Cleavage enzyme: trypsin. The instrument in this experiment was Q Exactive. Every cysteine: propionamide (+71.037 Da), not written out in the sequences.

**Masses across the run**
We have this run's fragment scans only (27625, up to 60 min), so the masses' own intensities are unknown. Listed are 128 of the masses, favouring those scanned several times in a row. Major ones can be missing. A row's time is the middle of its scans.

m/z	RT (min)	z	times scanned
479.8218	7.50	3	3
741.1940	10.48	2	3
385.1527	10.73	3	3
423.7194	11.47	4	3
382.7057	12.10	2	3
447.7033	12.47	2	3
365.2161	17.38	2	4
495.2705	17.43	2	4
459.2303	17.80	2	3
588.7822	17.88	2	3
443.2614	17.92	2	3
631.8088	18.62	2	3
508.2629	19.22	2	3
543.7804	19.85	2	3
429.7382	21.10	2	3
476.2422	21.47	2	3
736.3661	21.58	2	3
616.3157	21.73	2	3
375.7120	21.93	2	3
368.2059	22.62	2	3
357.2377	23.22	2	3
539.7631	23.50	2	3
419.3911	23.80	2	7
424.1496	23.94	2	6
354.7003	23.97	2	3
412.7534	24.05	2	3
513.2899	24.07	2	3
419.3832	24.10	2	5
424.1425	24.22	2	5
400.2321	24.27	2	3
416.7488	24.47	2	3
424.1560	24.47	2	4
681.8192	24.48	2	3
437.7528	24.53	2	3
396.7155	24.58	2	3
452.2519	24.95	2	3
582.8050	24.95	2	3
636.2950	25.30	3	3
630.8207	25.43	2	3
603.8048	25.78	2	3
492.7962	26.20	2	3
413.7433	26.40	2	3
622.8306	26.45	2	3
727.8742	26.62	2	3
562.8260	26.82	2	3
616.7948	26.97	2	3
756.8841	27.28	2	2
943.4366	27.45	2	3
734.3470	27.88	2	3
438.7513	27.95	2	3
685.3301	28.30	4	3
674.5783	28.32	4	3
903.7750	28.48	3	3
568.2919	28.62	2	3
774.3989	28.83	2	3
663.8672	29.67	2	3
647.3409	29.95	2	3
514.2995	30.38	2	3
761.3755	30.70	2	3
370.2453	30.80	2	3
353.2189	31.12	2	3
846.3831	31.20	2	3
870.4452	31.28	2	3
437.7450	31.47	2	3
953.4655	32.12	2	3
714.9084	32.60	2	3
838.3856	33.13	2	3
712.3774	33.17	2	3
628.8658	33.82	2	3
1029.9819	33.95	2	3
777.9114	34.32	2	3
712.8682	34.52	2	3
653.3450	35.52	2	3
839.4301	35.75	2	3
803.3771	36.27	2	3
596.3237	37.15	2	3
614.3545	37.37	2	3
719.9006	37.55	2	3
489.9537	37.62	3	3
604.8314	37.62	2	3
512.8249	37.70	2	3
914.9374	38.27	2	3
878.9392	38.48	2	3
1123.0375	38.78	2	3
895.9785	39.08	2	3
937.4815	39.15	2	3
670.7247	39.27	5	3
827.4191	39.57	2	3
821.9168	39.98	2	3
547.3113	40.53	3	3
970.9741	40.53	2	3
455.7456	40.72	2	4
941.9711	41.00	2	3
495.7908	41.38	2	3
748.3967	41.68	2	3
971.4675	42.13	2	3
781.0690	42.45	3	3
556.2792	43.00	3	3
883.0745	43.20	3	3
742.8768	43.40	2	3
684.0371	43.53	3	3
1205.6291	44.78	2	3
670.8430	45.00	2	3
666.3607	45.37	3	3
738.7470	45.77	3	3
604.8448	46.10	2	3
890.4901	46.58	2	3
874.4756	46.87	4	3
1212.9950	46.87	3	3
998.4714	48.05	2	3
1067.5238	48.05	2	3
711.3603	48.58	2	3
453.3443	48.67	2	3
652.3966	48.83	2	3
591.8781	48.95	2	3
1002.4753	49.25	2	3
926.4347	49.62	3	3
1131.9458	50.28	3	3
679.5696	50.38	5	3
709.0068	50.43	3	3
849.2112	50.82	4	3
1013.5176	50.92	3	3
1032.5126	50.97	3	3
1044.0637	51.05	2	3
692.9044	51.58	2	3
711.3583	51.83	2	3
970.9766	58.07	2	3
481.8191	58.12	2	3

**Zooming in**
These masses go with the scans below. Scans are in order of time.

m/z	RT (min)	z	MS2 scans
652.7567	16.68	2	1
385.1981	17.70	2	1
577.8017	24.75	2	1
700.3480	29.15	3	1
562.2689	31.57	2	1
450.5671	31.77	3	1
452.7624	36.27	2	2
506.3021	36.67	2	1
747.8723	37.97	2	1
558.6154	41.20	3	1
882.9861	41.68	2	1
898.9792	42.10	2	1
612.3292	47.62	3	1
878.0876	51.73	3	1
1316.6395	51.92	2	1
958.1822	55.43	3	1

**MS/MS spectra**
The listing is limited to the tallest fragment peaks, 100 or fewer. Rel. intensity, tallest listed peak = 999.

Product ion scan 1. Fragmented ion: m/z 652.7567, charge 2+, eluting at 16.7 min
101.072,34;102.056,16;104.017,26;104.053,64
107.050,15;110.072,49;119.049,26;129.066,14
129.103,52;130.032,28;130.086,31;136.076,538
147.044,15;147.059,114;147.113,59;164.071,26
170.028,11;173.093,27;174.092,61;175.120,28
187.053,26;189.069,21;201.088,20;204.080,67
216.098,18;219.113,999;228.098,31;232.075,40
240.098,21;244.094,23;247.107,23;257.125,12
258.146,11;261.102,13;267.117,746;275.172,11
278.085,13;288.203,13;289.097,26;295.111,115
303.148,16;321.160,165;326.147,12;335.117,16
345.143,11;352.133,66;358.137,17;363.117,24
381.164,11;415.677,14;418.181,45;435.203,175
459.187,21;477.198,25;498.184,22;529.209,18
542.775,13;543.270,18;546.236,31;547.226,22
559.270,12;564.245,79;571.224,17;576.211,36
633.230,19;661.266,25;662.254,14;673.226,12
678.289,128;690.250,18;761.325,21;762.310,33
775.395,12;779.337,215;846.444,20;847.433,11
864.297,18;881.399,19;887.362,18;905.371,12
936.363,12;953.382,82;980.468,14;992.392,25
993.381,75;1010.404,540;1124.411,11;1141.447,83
Leading candidate: YMGCTNENCK
Match confidence: 99%
Peak assignments: 147.11 = y1, 321.16 = y2, 435.20 = y3, 564.25 = y4, 678.29 = y5, 779.34 = y6, 953.38 = y7, 477.20 = y7^2, 1010.40 = y8, 1141.45 = y9, 571.22 = y9^2, 295.11 = b2, 352.13 = b3, 129.10 = y1-18, 130.09 = y1-17, 303.15 = y2-18, 546.24 = y4-18, 661.27 = y5-17, 761.33 = y6-18, 762.31 = y6-17, 381.16 = y6-18^2, 936.36 = y7-17, 992.39 = y8-18, 993.38 = y8-17, 1124.41 = y9-17, 267.12 = a2, 189.07 = internal MG, 204.08 = internal GC-28, 216.10 = internal TN, 232.08 = internal GC, 244.09 = internal NE, 261.10 = internal NC-28, 289.10 = internal NC, 345.14 = internal TNE, 358.14 = internal NEN, 363.12 = internal MGC, 459.19 = internal TNEN, 102.06 = immonium E, 104.05 = immonium M, 136.08 = immonium Y

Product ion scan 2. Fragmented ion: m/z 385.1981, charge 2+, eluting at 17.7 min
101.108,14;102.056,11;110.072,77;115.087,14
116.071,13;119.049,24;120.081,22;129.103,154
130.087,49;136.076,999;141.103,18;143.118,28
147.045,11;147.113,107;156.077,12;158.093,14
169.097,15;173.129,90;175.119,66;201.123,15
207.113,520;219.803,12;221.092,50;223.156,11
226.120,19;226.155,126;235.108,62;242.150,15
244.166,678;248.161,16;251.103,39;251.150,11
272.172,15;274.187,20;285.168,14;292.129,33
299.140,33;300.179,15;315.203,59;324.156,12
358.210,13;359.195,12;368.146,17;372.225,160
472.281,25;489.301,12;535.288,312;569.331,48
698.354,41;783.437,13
Leading candidate: AYYGAPK
Match confidence: 99%
Peak assignments: 147.11 = y1, 244.17 = y2, 315.20 = y3, 372.23 = y4, 535.29 = y5, 698.35 = y6, 235.11 = b2, 129.10 = y1-18, 130.09 = y1-17, 226.16 = y2-18, 207.11 = a2, 141.10 = internal AP-28, 169.10 = internal AP, 221.09 = internal YG, 226.12 = internal GAP, 292.13 = internal YGA, 101.11 = immonium K, 136.08 = immonium Y

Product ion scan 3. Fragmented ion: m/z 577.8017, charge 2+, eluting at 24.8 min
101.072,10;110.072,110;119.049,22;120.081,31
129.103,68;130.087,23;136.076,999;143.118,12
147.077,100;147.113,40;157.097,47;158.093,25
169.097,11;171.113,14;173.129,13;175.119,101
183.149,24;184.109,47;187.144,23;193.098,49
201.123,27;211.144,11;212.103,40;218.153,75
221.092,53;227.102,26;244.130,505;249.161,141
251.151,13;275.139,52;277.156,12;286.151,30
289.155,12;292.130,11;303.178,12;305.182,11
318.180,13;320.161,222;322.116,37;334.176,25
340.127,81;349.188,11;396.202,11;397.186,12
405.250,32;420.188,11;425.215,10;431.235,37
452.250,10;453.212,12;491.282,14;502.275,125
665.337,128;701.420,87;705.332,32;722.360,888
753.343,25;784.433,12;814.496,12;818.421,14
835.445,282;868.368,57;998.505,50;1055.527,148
Leading candidate: VGYIGYAQQR
Match confidence: 99%
Peak assignments: 175.12 = y1, 303.18 = y2, 431.24 = y3, 502.28 = y4, 665.34 = y5, 722.36 = y6, 835.45 = y7, 998.51 = y8, 1055.53 = y9, 157.10 = b2, 320.16 = b3, 158.09 = y1-17, 286.15 = y2-17, 705.33 = y6-17, 818.42 = y7-17, 129.10 = a2, 143.12 = internal IG-28, 171.11 = internal IG, 193.10 = internal GY-28, 221.09 = internal GY, 249.16 = internal YI-28, 277.16 = internal YI, 292.13 = internal GYA, 334.18 = internal GYI, 420.19 = internal GYAQ, 101.07 = immonium Q, 136.08 = immonium Y
Looks chimeric with: DSHLPISGSIK [z=2] - 147.11 = y1, 340.13 = b3, 453.21 = b4, 491.28 = y5, 701.42 = y7

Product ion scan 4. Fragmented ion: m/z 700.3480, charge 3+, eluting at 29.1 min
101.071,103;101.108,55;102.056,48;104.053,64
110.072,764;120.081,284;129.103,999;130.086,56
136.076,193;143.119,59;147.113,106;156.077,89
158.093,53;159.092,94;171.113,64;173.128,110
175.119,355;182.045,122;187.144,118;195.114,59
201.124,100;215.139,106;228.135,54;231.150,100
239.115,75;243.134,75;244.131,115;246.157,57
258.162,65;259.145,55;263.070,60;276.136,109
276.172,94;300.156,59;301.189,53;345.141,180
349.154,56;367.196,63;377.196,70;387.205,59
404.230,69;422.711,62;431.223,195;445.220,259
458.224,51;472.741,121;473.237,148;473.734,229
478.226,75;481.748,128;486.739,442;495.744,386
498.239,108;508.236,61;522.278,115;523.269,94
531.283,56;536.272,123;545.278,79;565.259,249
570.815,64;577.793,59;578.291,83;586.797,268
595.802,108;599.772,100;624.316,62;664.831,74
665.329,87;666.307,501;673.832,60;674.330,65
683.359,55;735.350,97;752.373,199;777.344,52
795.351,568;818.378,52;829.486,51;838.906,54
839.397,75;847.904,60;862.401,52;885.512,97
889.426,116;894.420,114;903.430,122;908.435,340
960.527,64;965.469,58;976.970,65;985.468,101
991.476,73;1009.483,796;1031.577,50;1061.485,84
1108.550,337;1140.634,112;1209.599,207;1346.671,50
Leading candidate: KFQYGQHTVTIETGMMAR via the M+1 peak
Match confidence: 99%
Peak assignments: 175.12 = y1, 246.16 = y2, 377.20 = y3, 508.24 = y4, 565.26 = y5, 666.31 = y6, 795.35 = y7, 908.44 = y8, 1009.48 = y9, 1108.55 = y10, 1209.60 = y11, 673.83 = y12^2, 847.90 = y15^2, 985.47 = y17^2, 276.17 = b2, 404.23 = b3, 624.32 = b5, 752.37 = b6, 889.43 = b7, 445.22 = b7^2, 495.74 = b8^2, 545.28 = b9^2, 595.80 = b10^2, 158.09 = y1-17, 777.34 = y7-18, 991.48 = y9-18, 664.83 = y12-18^2, 838.91 = y15-18^2, 839.40 = y15-17^2, 258.16 = b2-18, 259.15 = b2-17, 387.21 = b3-17, 735.35 = b6-17, 486.74 = b8-18^2, 536.27 = b9-18^2, 586.80 = b10-18^2, 101.11 = a1, 173.13 = internal TV-28, 187.14 = internal TI-28, 201.12 = internal TV, 215.14 = internal TI, 239.12 = internal HT, 243.13 = internal IE, 276.14 = internal FQ, 349.15 = internal QYG, 101.07 = immonium Q, 102.06 = immonium E, 104.05 = immonium M, 110.07 = immonium H, 120.08 = immonium F, 136.08 = immonium Y, 665.33 = y12-18^2 13C, 674.33 = y12^2 13C

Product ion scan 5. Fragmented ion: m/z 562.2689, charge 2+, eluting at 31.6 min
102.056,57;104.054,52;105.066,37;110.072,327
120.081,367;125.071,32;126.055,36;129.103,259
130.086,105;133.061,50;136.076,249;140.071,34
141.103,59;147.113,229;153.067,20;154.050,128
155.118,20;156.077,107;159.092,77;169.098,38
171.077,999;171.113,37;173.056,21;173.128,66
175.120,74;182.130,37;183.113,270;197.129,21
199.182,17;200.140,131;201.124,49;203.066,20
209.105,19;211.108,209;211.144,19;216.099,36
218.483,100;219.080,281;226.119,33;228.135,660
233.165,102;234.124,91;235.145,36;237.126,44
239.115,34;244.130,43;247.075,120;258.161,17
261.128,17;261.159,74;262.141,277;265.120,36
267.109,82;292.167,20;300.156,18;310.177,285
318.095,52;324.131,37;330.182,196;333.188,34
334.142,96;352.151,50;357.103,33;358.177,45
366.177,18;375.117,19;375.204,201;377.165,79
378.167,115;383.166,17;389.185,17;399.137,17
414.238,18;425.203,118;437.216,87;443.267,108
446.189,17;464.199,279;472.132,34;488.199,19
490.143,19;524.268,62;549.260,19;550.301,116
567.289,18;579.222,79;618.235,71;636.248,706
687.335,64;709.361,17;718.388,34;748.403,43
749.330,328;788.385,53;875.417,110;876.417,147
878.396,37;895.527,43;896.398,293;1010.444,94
Leading candidate: LNFLGDSDDK
Match confidence: 99%
Peak assignments: 147.11 = y1, 262.14 = y2, 377.17 = y3, 464.20 = y4, 579.22 = y5, 636.25 = y6, 749.33 = y7, 896.40 = y8, 1010.44 = y9, 228.14 = b2, 375.20 = b3, 129.10 = y1-18, 130.09 = y1-17, 244.13 = y2-18, 446.19 = y4-18, 618.24 = y6-18, 878.40 = y8-18, 211.11 = b2-17, 358.18 = b3-17, 200.14 = a2, 318.10 = internal DSD, 375.12 = internal GDSD, 120.08 = immonium F

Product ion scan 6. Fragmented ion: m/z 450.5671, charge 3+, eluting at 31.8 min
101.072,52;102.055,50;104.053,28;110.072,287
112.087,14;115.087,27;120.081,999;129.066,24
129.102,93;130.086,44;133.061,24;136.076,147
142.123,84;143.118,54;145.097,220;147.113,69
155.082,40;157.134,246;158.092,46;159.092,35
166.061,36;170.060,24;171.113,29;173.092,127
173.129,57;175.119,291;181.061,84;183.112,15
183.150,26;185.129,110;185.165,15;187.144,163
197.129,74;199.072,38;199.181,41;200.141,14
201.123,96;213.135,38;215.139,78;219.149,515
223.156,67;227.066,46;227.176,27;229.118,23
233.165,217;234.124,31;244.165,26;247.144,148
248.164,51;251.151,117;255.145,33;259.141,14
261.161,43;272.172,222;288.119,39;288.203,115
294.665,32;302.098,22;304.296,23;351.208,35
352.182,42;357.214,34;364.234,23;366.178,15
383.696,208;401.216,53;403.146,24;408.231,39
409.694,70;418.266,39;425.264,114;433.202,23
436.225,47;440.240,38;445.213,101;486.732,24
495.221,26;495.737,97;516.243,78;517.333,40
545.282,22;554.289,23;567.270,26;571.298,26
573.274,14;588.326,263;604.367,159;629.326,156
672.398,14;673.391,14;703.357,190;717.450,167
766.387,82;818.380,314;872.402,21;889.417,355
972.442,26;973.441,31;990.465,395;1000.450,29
Leading candidate: VFITADDYHLR
Match confidence: 99%
Peak assignments: 175.12 = y1, 288.20 = y2, 425.26 = y3, 213.14 = y3^2, 588.33 = y4, 294.67 = y4^2, 703.36 = y5, 352.18 = y5^2, 818.38 = y6, 409.69 = y6^2, 889.42 = y7, 445.21 = y7^2, 990.47 = y8, 495.74 = y8^2, 247.14 = b2, 158.09 = y1-17, 408.23 = y3-17, 571.30 = y4-17, 973.44 = y8-17, 486.73 = y8-18^2, 629.33 = b6-18, 219.15 = a2, 145.10 = internal TA-28, 155.08 = internal TA-18, 173.09 = internal TA, 187.14 = internal IT-28, 197.13 = internal IT-18, 215.14 = internal IT, 223.16 = internal HL-28, 233.17 = internal FI-28, 251.15 = internal HL, 261.16 = internal FI, 288.12 = internal TAD, 302.10 = internal ADD, 403.15 = internal TADD, 110.07 = immonium H, 112.09 = immonium R-17, 120.08 = immonium F, 136.08 = immonium Y
Looks chimeric with: ALLSVGITK [z=2] - 147.11 = y1, 185.13 = b2, 418.27 = y4, 517.33 = y5, 604.37 = y6, 717.45 = y7

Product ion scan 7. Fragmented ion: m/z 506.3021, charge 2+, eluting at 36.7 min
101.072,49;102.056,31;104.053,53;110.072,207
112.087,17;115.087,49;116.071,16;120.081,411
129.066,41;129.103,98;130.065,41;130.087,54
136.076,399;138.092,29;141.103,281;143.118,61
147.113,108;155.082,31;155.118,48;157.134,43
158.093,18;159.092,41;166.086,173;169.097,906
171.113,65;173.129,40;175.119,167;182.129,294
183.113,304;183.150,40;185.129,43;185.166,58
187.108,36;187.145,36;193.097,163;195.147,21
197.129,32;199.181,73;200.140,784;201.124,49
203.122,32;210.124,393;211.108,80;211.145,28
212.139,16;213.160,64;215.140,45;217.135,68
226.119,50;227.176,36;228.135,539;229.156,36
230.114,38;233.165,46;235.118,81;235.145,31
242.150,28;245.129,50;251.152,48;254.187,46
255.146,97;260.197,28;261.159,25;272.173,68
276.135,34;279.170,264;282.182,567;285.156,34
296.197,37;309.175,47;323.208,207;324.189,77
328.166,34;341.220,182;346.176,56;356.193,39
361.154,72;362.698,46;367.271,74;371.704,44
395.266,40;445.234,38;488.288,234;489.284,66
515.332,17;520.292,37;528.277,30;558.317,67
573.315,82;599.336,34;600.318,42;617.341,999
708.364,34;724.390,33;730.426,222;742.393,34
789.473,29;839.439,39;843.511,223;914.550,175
Leading candidate: PAIIPFTPR
Match confidence: 99%
Peak assignments: 175.12 = y1, 272.17 = y2, 520.29 = y4, 617.34 = y5, 309.18 = y5^2, 730.43 = y6, 843.51 = y7, 914.55 = y8, 169.10 = b2, 282.18 = b3, 395.27 = b4, 158.09 = y1-17, 255.15 = y2-17, 356.19 = y3-17, 599.34 = y5-18, 600.32 = y5-17, 141.10 = a2, 254.19 = a3, 367.27 = a4, 328.17 = internal PFT-18, 346.18 = internal PFT, 112.09 = immonium R-17, 120.08 = immonium F

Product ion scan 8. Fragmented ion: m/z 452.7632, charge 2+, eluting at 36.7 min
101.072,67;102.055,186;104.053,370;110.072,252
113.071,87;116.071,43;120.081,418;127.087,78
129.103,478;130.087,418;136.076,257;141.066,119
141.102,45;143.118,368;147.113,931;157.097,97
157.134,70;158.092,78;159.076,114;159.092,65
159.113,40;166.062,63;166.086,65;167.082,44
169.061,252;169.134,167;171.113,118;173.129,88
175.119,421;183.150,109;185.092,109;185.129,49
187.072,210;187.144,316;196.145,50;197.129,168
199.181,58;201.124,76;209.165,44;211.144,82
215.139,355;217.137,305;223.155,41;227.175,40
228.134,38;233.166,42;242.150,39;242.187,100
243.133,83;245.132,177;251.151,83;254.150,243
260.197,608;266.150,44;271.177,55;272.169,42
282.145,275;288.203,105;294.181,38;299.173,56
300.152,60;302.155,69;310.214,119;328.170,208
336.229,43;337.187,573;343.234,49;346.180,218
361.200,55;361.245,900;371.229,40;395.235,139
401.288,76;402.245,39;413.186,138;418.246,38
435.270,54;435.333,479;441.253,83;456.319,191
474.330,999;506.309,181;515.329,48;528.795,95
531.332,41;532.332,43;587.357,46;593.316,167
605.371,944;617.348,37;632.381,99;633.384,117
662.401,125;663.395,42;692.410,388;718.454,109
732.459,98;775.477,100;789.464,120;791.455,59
Leading candidate: EGLMLTLK
Match confidence: 99%
Peak assignments: 147.11 = y1, 260.20 = y2, 361.25 = y3, 474.33 = y4, 605.37 = y5, 718.45 = y6, 775.48 = y7, 187.07 = b2, 129.10 = y1-18, 130.09 = y1-17, 242.19 = y2-18, 343.23 = y3-18, 456.32 = y4-18, 587.36 = y5-18, 294.18 = y5-18^2, 169.06 = b2-18, 282.15 = b3-18, 413.19 = b4-18, 102.06 = a1, 159.08 = a2, 143.12 = internal GL-28, 171.11 = internal GL, 187.14 = internal LT-28, 197.13 = internal LT-18, 215.14 = internal LT, 217.14 = internal LM-28, 245.13 = internal LM, 302.16 = internal GLM, 328.17 = internal MLT-18, 346.18 = internal MLT, 104.05 = immonium M

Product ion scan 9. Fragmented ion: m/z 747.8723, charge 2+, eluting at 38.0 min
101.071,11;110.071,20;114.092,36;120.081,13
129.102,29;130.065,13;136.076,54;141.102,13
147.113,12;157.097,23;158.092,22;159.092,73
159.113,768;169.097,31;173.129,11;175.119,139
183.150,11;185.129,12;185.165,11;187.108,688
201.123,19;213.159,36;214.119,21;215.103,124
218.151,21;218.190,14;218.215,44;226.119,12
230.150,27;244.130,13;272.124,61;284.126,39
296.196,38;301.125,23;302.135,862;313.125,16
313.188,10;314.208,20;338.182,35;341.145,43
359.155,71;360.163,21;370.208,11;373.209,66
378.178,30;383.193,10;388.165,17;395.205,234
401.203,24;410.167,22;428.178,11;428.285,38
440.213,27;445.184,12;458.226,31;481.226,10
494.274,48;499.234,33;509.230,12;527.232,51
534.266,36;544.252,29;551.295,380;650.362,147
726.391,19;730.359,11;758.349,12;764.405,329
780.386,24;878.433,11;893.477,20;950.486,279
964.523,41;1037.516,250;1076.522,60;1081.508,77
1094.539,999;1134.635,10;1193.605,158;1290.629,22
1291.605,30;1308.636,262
Leading candidate: SVDVGSWNVGVGYR
Match confidence: 99%
Peak assignments: 175.12 = y1, 338.18 = y2, 395.21 = y3, 494.27 = y4, 551.30 = y5, 650.36 = y6, 764.41 = y7, 950.49 = y8, 1037.52 = y9, 1094.54 = y10, 1193.61 = y11, 1308.64 = y12, 187.11 = b2, 302.14 = b3, 401.20 = b4, 458.23 = b5, 158.09 = y1-17, 378.18 = y3-17, 534.27 = y5-17, 1076.52 = y10-18, 1290.63 = y12-18, 1291.61 = y12-17, 169.10 = b2-18, 284.13 = b3-18, 383.19 = b4-18, 440.21 = b5-18, 159.11 = a2, 373.21 = a4, 129.10 = internal VG-28, 157.10 = internal VG, 214.12 = internal NV, 215.10 = internal VD, 226.12 = internal VGS-18, 244.13 = internal VGS, 272.12 = internal DVG, 313.19 = internal VGVG, 359.16 = internal DVGS, 370.21 = internal NVGV, 388.17 = internal SWN, 445.18 = internal GSWN, 136.08 = immonium Y, 159.09 = immonium W

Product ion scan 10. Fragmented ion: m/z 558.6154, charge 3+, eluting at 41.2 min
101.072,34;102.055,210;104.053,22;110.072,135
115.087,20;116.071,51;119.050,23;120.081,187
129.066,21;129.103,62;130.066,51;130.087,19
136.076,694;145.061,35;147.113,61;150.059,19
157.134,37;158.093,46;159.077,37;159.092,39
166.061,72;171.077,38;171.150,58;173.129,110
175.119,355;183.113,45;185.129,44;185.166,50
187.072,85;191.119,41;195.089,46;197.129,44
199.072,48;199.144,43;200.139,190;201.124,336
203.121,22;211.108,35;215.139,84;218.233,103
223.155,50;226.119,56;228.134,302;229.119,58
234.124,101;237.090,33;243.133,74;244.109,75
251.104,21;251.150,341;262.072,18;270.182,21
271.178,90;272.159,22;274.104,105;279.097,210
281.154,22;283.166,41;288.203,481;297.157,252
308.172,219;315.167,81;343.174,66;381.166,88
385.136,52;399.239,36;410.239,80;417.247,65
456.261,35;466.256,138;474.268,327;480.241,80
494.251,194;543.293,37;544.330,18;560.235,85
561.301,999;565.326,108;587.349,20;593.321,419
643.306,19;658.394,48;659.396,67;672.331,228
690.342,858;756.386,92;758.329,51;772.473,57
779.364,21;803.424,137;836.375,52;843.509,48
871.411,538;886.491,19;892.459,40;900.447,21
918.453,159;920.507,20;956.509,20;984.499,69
Leading candidate: LHGWVYDIESGEIR
Match confidence: 99%
Peak assignments: 175.12 = y1, 288.20 = y2, 417.25 = y3, 474.27 = y4, 561.30 = y5, 281.15 = y5^2, 690.34 = y6, 803.42 = y7, 918.45 = y8, 251.15 = b2, 308.17 = b3, 494.25 = b4, 593.32 = b5, 756.39 = b6, 871.41 = b7, 984.50 = b8, 158.09 = y1-17, 271.18 = y2-17, 399.24 = y3-18, 456.26 = y4-18, 543.29 = y5-18, 672.33 = y6-18, 900.45 = y8-18, 223.16 = a2, 466.26 = a4, 565.33 = a5, 145.06 = internal SG, 159.08 = internal GE-28, 187.07 = internal GE, 195.09 = internal HG, 201.12 = internal DI-28, 215.14 = internal IE-28, 229.12 = internal DI, 243.13 = internal IE, 244.11 = internal GW, 251.10 = internal YD-28, 274.10 = internal ESG, 279.10 = internal YD, 381.17 = internal HGW, 102.06 = immonium E, 110.07 = immonium H, 136.08 = immonium Y, 159.09 = immonium W

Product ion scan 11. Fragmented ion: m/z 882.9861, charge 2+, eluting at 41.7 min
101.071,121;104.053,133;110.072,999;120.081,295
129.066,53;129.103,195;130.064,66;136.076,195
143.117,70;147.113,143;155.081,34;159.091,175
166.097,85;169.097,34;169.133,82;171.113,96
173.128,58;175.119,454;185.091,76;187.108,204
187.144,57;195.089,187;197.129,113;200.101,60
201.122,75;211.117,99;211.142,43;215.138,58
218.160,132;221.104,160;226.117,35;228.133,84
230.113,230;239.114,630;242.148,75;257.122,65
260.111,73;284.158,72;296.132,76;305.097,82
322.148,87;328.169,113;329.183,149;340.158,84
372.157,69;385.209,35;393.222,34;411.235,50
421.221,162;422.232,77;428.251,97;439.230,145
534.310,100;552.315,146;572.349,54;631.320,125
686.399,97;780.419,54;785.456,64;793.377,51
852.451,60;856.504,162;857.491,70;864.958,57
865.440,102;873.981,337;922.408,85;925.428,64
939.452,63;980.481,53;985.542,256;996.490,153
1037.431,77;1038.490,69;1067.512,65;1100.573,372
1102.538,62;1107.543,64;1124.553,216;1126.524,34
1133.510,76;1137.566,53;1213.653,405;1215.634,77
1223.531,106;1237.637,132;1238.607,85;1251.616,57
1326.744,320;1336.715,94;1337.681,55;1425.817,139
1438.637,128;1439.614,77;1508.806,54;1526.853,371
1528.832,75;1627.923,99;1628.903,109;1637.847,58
Leading candidate: HTTVLLDEAVNGLNIR
Match confidence: 99%
Peak assignments: 175.12 = y1, 572.35 = y5, 686.40 = y6, 785.46 = y7, 856.50 = y8, 985.54 = y9, 1100.57 = y10, 1213.65 = y11, 1326.74 = y12, 1425.82 = y13, 1526.85 = y14, 1627.92 = y15, 239.11 = b2, 340.16 = b3, 439.23 = b4, 552.32 = b5, 780.42 = b7, 221.10 = b2-18, 322.15 = b3-18, 421.22 = b4-18, 534.31 = b5-18, 211.12 = a2, 411.24 = a4, 873.98 = precursor-18^2, 143.12 = internal AV-28, 171.11 = internal AV, 173.13 = internal TV-28, 201.12 = internal TV, 228.13 = internal LN, 110.07 = immonium H

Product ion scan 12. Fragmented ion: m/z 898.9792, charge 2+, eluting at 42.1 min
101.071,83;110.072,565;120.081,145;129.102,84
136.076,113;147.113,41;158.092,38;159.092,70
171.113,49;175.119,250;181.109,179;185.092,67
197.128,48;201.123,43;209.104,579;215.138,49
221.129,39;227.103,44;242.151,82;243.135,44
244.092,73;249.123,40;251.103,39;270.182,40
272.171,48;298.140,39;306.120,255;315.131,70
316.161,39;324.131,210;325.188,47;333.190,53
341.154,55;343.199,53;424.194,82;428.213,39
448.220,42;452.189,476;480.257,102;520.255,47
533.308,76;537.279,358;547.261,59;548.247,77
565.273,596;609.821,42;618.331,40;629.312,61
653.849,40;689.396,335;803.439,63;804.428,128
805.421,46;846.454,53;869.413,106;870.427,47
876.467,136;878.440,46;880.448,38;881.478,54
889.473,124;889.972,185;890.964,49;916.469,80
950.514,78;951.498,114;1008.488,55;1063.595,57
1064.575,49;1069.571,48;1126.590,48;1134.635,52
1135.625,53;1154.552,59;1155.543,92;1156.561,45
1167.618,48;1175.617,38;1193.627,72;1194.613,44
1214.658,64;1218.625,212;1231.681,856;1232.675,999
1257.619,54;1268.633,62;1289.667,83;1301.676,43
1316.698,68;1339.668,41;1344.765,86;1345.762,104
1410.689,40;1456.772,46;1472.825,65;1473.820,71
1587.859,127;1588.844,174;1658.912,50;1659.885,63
Leading candidate: HADQLPALFNGVSIGTR via the M+1 peak
Match confidence: 98%
Peak assignments: 175.12 = y1, 333.19 = y3, 533.31 = y5, 689.40 = y7, 803.44 = y8, 950.51 = y9, 1063.60 = y10, 1134.64 = y11, 1231.68 = y12, 1344.77 = y13, 1472.83 = y14, 1587.86 = y15, 1658.91 = y16, 209.10 = b2, 324.13 = b3, 452.19 = b4, 565.27 = b5, 846.45 = b8, 158.09 = y1-17, 316.16 = y3-17, 1214.66 = y12-17, 306.12 = b3-18, 547.26 = b5-18, 548.25 = b5-17, 181.11 = a2, 424.19 = a4, 537.28 = a5, 889.47 = precursor-18^2, 889.97 = precursor-17^2, 171.11 = internal IG, 201.12 = internal SI, 242.15 = internal QL, 244.09 = internal DQ, 315.13 = internal ADQ, 428.21 = internal ADQL, 101.07 = immonium Q, 110.07 = immonium H, 120.08 = immonium F, 1232.68 = y12 13C, 1345.76 = y13 13C, 1473.82 = y14 13C

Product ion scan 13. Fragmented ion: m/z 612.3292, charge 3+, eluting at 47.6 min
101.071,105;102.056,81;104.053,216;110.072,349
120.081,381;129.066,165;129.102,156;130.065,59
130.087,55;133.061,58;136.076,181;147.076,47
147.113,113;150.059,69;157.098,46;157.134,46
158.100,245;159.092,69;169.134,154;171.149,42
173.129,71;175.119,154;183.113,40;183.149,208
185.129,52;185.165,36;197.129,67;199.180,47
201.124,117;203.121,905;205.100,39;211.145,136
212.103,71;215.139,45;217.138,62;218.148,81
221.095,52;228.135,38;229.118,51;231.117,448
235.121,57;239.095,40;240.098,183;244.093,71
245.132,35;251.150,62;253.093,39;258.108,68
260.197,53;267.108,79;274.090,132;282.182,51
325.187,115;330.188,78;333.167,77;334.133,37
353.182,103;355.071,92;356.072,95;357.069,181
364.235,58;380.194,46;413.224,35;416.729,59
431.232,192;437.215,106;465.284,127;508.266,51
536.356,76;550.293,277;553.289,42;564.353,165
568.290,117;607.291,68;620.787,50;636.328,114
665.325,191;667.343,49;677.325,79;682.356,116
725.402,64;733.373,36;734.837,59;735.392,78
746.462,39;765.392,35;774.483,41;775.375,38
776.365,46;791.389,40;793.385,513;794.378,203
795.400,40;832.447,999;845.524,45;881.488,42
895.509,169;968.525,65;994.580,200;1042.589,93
Leading candidate: HELGLDQPLPVQFWR
Match confidence: 99%
Peak assignments: 175.12 = y1, 508.27 = y3, 636.33 = y4, 735.39 = y5, 832.45 = y6, 416.73 = y6^2, 1042.59 = y8, 267.11 = b2, 380.19 = b3, 437.22 = b4, 550.29 = b5, 665.33 = b6, 333.17 = b6^2, 793.39 = b7, 775.38 = b7-18, 776.37 = b7-17, 765.39 = a7, 325.19 = internal PVQ, 101.07 = immonium Q, 102.06 = immonium E, 110.07 = immonium H, 120.08 = immonium F, 159.09 = immonium W

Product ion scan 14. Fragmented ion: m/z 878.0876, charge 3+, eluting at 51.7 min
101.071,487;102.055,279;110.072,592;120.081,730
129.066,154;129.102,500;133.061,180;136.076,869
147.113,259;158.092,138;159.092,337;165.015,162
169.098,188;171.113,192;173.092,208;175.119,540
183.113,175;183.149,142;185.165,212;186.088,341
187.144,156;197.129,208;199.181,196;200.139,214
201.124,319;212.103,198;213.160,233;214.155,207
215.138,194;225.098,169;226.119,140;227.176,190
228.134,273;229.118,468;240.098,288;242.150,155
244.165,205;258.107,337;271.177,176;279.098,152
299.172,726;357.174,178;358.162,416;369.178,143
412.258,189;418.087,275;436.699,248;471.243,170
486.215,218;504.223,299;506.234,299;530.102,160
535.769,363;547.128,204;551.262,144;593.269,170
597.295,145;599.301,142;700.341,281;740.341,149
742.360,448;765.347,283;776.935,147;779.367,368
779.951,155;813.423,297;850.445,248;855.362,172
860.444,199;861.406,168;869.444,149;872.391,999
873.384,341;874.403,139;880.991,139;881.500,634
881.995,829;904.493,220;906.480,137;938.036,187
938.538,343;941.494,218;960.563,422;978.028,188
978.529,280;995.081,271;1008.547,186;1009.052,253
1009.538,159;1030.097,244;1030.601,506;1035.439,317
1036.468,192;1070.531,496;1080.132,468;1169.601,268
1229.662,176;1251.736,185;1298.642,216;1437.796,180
Leading candidate: TAVQHYIQEVEQGLYPAAEHSFN via the M+1 peak
Match confidence: 98%
Peak assignments: 133.06 = y1, 504.22 = y4, 872.39 = y8, 436.70 = y8^2, 1035.44 = y9, 173.09 = b2, 700.34 = b6, 813.42 = b7, 941.49 = b8, 471.24 = b8^2, 1070.53 = b9, 535.77 = b9^2, 1169.60 = b10, 1298.64 = b11, 742.36 = b13^2, 486.22 = y4-18, 855.36 = y8-17, 244.17 = a3, 299.17 = internal AVQ, 358.16 = internal EVE, 369.18 = internal PAAE, 506.23 = internal PAAEH, 593.27 = internal PAAEHS, 101.07 = immonium Q, 102.06 = immonium E, 110.07 = immonium H, 120.08 = immonium F, 136.08 = immonium Y

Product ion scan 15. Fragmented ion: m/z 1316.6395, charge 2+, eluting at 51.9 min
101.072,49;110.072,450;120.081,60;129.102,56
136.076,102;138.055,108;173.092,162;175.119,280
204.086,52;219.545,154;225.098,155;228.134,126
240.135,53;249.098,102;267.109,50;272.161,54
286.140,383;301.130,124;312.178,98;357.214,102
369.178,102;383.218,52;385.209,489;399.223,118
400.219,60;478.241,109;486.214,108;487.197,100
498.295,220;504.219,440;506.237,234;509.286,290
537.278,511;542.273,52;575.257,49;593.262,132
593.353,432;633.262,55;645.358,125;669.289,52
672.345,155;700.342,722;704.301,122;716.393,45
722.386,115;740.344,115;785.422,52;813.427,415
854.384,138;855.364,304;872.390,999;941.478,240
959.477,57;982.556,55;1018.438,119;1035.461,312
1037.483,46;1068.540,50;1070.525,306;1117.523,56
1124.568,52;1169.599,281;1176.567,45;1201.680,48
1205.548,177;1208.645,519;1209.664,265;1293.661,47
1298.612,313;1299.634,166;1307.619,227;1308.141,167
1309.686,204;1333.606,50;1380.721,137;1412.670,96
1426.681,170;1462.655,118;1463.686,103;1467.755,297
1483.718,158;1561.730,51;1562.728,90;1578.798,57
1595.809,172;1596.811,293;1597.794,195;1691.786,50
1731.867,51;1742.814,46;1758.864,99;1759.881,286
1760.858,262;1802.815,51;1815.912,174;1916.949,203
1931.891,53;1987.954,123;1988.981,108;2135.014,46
Leading candidate: TAVQHYIQEVEQGLYPAAEHSFN via the M+1 peak
Match confidence: 99%
Peak assignments: 504.22 = y4, 633.26 = y5, 704.30 = y6, 872.39 = y8, 1035.46 = y9, 1205.55 = y11, 1333.61 = y12, 1462.66 = y13, 1561.73 = y14, 1931.89 = y17, 173.09 = b2, 272.16 = b3, 400.22 = b4, 537.28 = b5, 700.34 = b6, 813.43 = b7, 941.48 = b8, 1070.53 = b9, 1169.60 = b10, 1426.68 = b12, 1483.72 = b13, 1596.81 = b14, 1759.88 = b15, 1176.57 = b21^2, 486.21 = y4-18, 487.20 = y4-17, 854.38 = y8-18, 855.36 = y8-17, 1018.44 = y9-17, 1578.80 = b14-18, 1742.81 = b15-17, 509.29 = a5, 672.35 = a6, 1731.87 = a15, 1307.62 = precursor-17^2, 225.10 = internal HS, 228.13 = internal VQ, 240.14 = internal PAA, 249.10 = internal EH-18, 267.11 = internal EH, 301.13 = internal HY, 369.18 = internal PAAE, 506.24 = internal PAAEH, 542.27 = internal QHYI, 101.07 = immonium Q, 110.07 = immonium H, 120.08 = immonium F, 136.08 = immonium Y, 1562.73 = y14 13C

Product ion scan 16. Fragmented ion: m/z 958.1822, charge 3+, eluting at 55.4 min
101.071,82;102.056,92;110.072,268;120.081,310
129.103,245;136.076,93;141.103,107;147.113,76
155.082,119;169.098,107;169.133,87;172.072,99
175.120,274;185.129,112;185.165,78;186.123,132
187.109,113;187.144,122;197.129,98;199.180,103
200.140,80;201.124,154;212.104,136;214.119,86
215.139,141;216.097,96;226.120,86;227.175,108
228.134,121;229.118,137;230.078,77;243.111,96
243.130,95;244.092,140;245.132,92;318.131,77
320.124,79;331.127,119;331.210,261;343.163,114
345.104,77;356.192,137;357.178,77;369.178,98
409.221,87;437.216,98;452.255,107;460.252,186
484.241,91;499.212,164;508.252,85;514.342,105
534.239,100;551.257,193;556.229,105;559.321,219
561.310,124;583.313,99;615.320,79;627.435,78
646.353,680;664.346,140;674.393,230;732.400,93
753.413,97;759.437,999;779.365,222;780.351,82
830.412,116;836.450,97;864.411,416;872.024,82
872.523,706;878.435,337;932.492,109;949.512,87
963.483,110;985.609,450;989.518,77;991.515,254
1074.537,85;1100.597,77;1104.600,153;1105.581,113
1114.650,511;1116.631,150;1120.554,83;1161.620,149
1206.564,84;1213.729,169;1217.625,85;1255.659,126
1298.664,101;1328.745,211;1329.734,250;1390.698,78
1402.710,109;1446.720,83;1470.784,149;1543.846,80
Leading candidate: LKDFGITTDLGPASQDVELIISVEGVR
Match confidence: 99%
Peak assignments: 175.12 = y1, 331.21 = y3, 460.25 = y4, 559.32 = y5, 646.35 = y6, 759.44 = y7, 872.52 = y8, 985.61 = y9, 1114.65 = y10, 1213.73 = y11, 1328.75 = y12, 1543.85 = y14, 561.31 = b5, 674.39 = b6, 991.52 = b9, 1104.60 = b10, 1161.62 = b11, 830.41 = b16^2, 1105.58 = b21-17^2, 226.12 = internal GPA, 318.13 = internal TTD, 320.12 = internal DFG, 331.13 = internal SQD, 343.16 = internal QDV, 101.07 = immonium Q, 102.06 = immonium E, 120.08 = immonium F
Looks chimeric with: AAFETLVAPVTGEVVALDQVPDEAFASK [z=3] - 147.11 = y1, 452.26 = y4, 732.40 = b7, 864.41 = y8, 963.48 = y9, 1100.60 = b11, 1206.56 = y11, 1390.70 = y13

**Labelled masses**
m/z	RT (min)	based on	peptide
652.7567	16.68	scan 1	YMGCTNENCK
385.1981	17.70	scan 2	AYYGAPK
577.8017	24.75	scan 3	VGYIGYAQQR
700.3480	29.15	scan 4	KFQYGQHTVTIETGMMAR via the M+1 peak
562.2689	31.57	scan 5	LNFLGDSDDK
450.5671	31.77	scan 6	VFITADDYHLR
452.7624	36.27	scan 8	EGLMLTLK
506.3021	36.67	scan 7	PAIIPFTPR
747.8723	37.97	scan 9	SVDVGSWNVGVGYR
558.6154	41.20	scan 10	LHGWVYDIESGEIR
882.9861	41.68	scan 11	HTTVLLDEAVNGLNIR
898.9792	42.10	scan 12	HADQLPALFNGVSIGTR via the M+1 peak
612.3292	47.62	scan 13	HELGLDQPLPVQFWR
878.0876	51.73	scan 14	TAVQHYIQEVEQGLYPAAEHSFN via the M+1 peak
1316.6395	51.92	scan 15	TAVQHYIQEVEQGLYPAAEHSFN via the M+1 peak
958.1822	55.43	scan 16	LKDFGITTDLGPASQDVELIISVEGVR